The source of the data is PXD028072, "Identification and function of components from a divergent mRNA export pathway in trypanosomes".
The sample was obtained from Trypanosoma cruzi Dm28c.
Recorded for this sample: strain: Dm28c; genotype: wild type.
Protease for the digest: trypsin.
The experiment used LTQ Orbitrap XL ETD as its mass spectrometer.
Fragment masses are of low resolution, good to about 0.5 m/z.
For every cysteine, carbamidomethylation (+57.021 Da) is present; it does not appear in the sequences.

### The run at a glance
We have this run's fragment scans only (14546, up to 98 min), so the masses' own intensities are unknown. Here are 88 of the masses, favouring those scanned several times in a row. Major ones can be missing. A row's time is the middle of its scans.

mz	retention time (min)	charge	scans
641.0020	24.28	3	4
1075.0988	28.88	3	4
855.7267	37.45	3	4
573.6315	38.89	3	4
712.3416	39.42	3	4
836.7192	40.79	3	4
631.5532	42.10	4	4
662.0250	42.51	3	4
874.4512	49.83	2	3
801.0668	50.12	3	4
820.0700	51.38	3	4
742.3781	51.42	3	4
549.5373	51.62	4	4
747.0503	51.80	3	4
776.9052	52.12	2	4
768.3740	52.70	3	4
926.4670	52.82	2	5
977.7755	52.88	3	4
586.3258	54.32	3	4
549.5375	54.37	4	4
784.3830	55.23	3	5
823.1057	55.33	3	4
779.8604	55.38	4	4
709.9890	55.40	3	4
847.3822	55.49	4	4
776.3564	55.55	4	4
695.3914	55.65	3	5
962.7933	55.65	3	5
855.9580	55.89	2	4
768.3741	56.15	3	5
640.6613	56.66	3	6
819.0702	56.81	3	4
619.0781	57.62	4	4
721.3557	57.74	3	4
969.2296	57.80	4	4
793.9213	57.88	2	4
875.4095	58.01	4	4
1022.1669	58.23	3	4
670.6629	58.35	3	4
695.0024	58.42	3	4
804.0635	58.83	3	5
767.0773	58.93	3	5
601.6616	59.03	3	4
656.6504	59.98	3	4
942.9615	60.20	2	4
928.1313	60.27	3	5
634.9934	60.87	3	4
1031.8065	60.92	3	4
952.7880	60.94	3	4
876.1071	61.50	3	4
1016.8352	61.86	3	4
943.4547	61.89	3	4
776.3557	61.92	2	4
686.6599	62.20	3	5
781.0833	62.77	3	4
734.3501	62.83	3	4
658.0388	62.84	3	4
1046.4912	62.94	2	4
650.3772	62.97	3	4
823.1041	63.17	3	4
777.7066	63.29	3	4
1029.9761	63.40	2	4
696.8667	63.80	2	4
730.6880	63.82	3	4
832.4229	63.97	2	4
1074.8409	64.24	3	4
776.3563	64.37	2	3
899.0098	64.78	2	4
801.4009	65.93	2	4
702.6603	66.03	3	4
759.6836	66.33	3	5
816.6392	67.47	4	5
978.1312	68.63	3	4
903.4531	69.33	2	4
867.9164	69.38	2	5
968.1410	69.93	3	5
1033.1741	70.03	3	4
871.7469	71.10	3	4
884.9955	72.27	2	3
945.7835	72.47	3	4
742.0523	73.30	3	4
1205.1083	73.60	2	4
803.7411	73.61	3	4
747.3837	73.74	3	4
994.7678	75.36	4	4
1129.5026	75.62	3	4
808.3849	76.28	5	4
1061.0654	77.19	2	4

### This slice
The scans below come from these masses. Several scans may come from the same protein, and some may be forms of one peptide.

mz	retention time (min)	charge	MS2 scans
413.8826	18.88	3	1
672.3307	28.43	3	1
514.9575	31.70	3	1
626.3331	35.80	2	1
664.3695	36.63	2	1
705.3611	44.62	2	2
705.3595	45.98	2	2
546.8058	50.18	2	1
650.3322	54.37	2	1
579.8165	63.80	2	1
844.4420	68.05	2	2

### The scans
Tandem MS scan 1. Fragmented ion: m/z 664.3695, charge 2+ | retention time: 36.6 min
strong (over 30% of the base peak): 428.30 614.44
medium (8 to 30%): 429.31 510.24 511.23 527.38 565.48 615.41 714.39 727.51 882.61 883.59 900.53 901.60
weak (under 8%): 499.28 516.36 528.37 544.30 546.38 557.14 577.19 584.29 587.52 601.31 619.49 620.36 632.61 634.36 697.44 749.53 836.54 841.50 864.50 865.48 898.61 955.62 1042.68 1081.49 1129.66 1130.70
Best match: VVSSGGNISVPVGR
Estimated probability: 0.99
Interpreted peaks: 428.30: y_4 | 429.31: y_4 M+1 | 527.38: y_5 | 565.48: y_12(2+) | 584.29: b_7-NH3 | 601.31: b_7 | 614.44: y_6 | 615.41: y_6 M+1 | 697.44: b_8-NH3 | 714.39: b_8 | 727.51: y_7 | 841.50: y_8 | 882.61: b_10-H2O | 883.59: b_10-H2O M+1 | 898.61: y_9 | 900.53: b_10 | 901.60: b_10 M+1 | 955.62: y_10 | 1042.68: y_11 | 1129.66: y_12 | 1130.70: y_12 M+1

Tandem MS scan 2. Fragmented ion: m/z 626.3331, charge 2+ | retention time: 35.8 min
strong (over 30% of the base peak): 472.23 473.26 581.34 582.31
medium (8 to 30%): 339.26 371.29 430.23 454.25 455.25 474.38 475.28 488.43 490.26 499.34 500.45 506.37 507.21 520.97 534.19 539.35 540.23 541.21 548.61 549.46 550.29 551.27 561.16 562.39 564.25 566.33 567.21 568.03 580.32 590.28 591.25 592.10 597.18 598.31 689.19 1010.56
Best match: LQYASVNVETK
Estimated probability: 0.45
Interpreted peaks: 590.28: y_5 | 689.19: y_6 | 1010.56: y_9

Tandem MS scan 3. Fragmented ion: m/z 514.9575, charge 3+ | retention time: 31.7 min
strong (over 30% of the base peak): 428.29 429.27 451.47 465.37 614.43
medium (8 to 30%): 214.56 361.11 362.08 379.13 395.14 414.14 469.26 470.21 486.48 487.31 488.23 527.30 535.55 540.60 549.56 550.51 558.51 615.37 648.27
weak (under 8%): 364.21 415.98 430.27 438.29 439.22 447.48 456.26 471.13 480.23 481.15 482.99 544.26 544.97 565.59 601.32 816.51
Against scan 1, the neutral mass is about 215.13 Da heavier. Recurring here: scan 1's y_4, y_5, y_6 and y_12(2+). Shifted by that mass: scan 1's b_7 to 816.51 (b_9 here).
Best match: SKVVSSGGNISVPVGR
Estimated probability: 0.90
Interpreted peaks: 214.56: y_4(2+) | 364.21: y_7(2+) | 414.14: b_4 | 428.29: y_4 | 456.26: b_10-H2O(2+) | 465.37: b_10(2+) | 469.26: y_10-H2O(2+) | 527.30: y_5 | 549.56: b_12-H2O(2+) | 558.51: b_12(2+) | 565.59: y_12(2+) | 614.43: y_6 | 615.37: y_6 M+1 | 816.51: b_9

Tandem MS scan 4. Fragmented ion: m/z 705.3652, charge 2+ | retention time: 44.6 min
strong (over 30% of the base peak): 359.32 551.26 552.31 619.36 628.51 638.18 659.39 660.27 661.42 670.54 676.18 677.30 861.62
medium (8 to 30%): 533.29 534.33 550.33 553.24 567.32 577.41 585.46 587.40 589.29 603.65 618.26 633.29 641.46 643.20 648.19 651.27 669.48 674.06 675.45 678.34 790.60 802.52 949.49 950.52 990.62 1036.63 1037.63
Best match: VFNSTANVSMLAR
Estimated probability: 0.55
Interpreted peaks: 359.32: y_3 | 577.41: y_5 | 676.18: y_6 | 790.60: y_7 | 861.62: y_8

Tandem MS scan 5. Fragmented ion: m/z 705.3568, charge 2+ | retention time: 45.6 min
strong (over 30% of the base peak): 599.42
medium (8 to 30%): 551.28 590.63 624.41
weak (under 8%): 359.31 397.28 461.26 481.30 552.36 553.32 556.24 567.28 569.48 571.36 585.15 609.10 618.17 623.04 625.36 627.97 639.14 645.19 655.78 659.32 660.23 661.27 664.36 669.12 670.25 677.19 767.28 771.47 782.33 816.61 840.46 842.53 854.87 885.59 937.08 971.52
Best match: VLPEEATNAFYR
Estimated probability: 0.99
Interpreted peaks: 556.24: y_4 | 590.63: y_10-H2O(2+) or y_10-NH3(2+) | 599.42: y_10(2+) | 771.47: y_6 | 971.52: y_8

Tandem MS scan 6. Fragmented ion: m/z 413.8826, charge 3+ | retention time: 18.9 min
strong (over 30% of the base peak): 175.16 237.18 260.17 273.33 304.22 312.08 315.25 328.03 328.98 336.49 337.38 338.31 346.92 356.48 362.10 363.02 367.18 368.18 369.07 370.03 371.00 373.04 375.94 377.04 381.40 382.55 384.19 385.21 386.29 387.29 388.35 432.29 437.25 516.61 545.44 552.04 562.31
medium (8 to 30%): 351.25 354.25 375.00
Best match: HAVEEELKER
Estimated probability: 0.99
Interpreted peaks: 175.16: y_1 | 304.22: y_2 | 432.29: y_3 | 437.25: b_4 | 516.61: y_8(2+) | 545.44: y_4 | 552.04: y_9(2+)

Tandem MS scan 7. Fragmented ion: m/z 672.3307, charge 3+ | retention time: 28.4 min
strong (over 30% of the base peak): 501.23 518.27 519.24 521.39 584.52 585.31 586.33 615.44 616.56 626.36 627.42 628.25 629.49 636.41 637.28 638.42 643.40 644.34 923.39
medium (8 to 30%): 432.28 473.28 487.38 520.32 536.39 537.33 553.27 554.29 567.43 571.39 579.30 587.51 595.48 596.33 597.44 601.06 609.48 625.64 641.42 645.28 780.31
Best match: AVGQTIERDDSVEQSGAPR
Estimated probability: 0.40
Interpreted peaks: 487.38: y_5 | 553.27: b_6-NH3 | 554.29: y_15(3+) | 615.44: y_6 | 636.41: b_12(2+) | 780.31: y_14(2+) | 923.39: y_17(2+)

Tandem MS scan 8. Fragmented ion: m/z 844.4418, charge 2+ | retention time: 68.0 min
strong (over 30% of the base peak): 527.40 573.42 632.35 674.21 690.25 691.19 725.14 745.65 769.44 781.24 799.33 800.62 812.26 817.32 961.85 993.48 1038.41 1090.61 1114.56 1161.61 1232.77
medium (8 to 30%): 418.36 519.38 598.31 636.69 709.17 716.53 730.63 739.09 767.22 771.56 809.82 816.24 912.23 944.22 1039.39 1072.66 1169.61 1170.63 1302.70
Best match: (fo)-LADQAAEDTILTTGIK
Estimated probability: 0.65
Interpreted peaks: 418.36: y_4 | 519.38: y_5 | 527.40: b_5 | 598.31: b_6 | 632.35: y_6 | 745.65: y_7 | 961.85: y_9 | 1072.66: y_10-H2O | 1090.61: y_10 | 1161.61: y_11 | 1169.61: b_11 | 1232.77: y_12

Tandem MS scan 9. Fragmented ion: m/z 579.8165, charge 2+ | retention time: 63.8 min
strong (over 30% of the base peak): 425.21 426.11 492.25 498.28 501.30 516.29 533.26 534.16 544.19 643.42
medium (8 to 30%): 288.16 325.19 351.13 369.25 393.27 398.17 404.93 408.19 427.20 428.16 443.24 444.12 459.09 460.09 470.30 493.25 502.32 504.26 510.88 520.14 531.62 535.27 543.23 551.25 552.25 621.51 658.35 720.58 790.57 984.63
Best match: (pyro)-QIGSFAANVIR
Estimated probability: 0.98
Interpreted peaks: 288.16: y_2 | 351.13: b_4-H2O | 369.25: b_4 or y_3-H2O | 498.28: b_5-H2O | 501.30: y_4 | 502.32: y_4 M+1 | 516.29: b_5 | 643.42: y_6 | 658.35: b_7 | 790.57: y_7 | 984.63: b_10

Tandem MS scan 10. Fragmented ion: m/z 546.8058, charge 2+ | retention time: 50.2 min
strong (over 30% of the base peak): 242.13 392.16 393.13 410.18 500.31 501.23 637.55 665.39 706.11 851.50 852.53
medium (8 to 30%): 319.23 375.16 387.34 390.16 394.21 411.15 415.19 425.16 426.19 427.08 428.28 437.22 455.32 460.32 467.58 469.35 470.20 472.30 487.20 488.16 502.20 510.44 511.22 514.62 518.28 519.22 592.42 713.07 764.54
Best match: IQSVLDYVR
Estimated probability: 0.60
Interpreted peaks: 242.13: b_2 | 410.18: b_4-H2O | 437.22: y_3 | 665.39: y_5 | 764.54: y_6 | 851.50: y_7 | 852.53: y_7 M+1

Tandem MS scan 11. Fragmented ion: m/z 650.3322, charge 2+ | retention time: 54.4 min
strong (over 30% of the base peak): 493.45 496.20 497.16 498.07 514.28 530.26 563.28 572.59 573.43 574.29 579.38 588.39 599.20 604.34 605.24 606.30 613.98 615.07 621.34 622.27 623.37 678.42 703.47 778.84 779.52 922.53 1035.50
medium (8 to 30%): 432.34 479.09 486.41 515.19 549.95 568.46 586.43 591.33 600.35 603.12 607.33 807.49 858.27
Best match: YTLDEVFVASR
Estimated probability: 0.99
Interpreted peaks: 432.34: y_4 | 579.38: y_5 | 604.34: b_5-H2O | 622.27: b_5 | 678.42: y_6 | 807.49: y_7 | 922.53: y_8 | 1035.50: y_9

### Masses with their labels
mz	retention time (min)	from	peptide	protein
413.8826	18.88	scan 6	HAVEEELKER	Band 7 domain-containing protein (V5BQ22)
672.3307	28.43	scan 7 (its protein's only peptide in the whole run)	AVGQTIERDDSVEQSGAPR (only a guess)	Putative retrotransposon hot spot protein (RHS,) (A0A2V2UKJ0), if the peptide is right (rests on one peptide)
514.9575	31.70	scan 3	SKVVSSGGNISVPVGR	ATP synthase subunit beta (V5B8F9)
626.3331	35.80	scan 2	LQYASVNVETK (only a guess)	Band 7 domain-containing protein (V5BQ22), if the peptide is right
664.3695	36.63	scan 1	VVSSGGNISVPVGR	ATP synthase subunit beta (V5B8F9)
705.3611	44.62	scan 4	VFNSTANVSMLAR (uncertain)	Diphosphomevalonate decarboxylase (A0A2V2VYR7), if the peptide is right
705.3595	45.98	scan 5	VLPEEATNAFYR	Band 7 domain-containing protein (V5BQ22)
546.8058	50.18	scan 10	IQSVLDYVR (uncertain)	Diphosphomevalonate decarboxylase (A0A2V2VYR7), if the peptide is right
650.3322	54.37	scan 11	YTLDEVFVASR	Band 7 domain-containing protein (V5BQ22)
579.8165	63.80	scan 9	(pyro)-QIGSFAANVIR	Band 7 domain-containing protein (V5BQ22)
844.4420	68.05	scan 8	(fo)-LADQAAEDTILTTGIK (uncertain)	ATP synthase subunit beta (V5B8F9), if the peptide is right

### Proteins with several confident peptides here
- Scans 1 and 3: 2 peptides of ATP synthase subunit beta (TCDM_08090, V5B8F9). These scans cover residues 97-112 of its 518 residues. Scan 8 may belong here too.
- Scans 5, 6, 9 and 11: 4 peptides of Band 7 domain-containing protein (TCDM_03041, V5BQ22). These scans cover residues 74-85, 92-102, 108-118 and 122-131 of its 279 residues. Scan 2 may belong here too.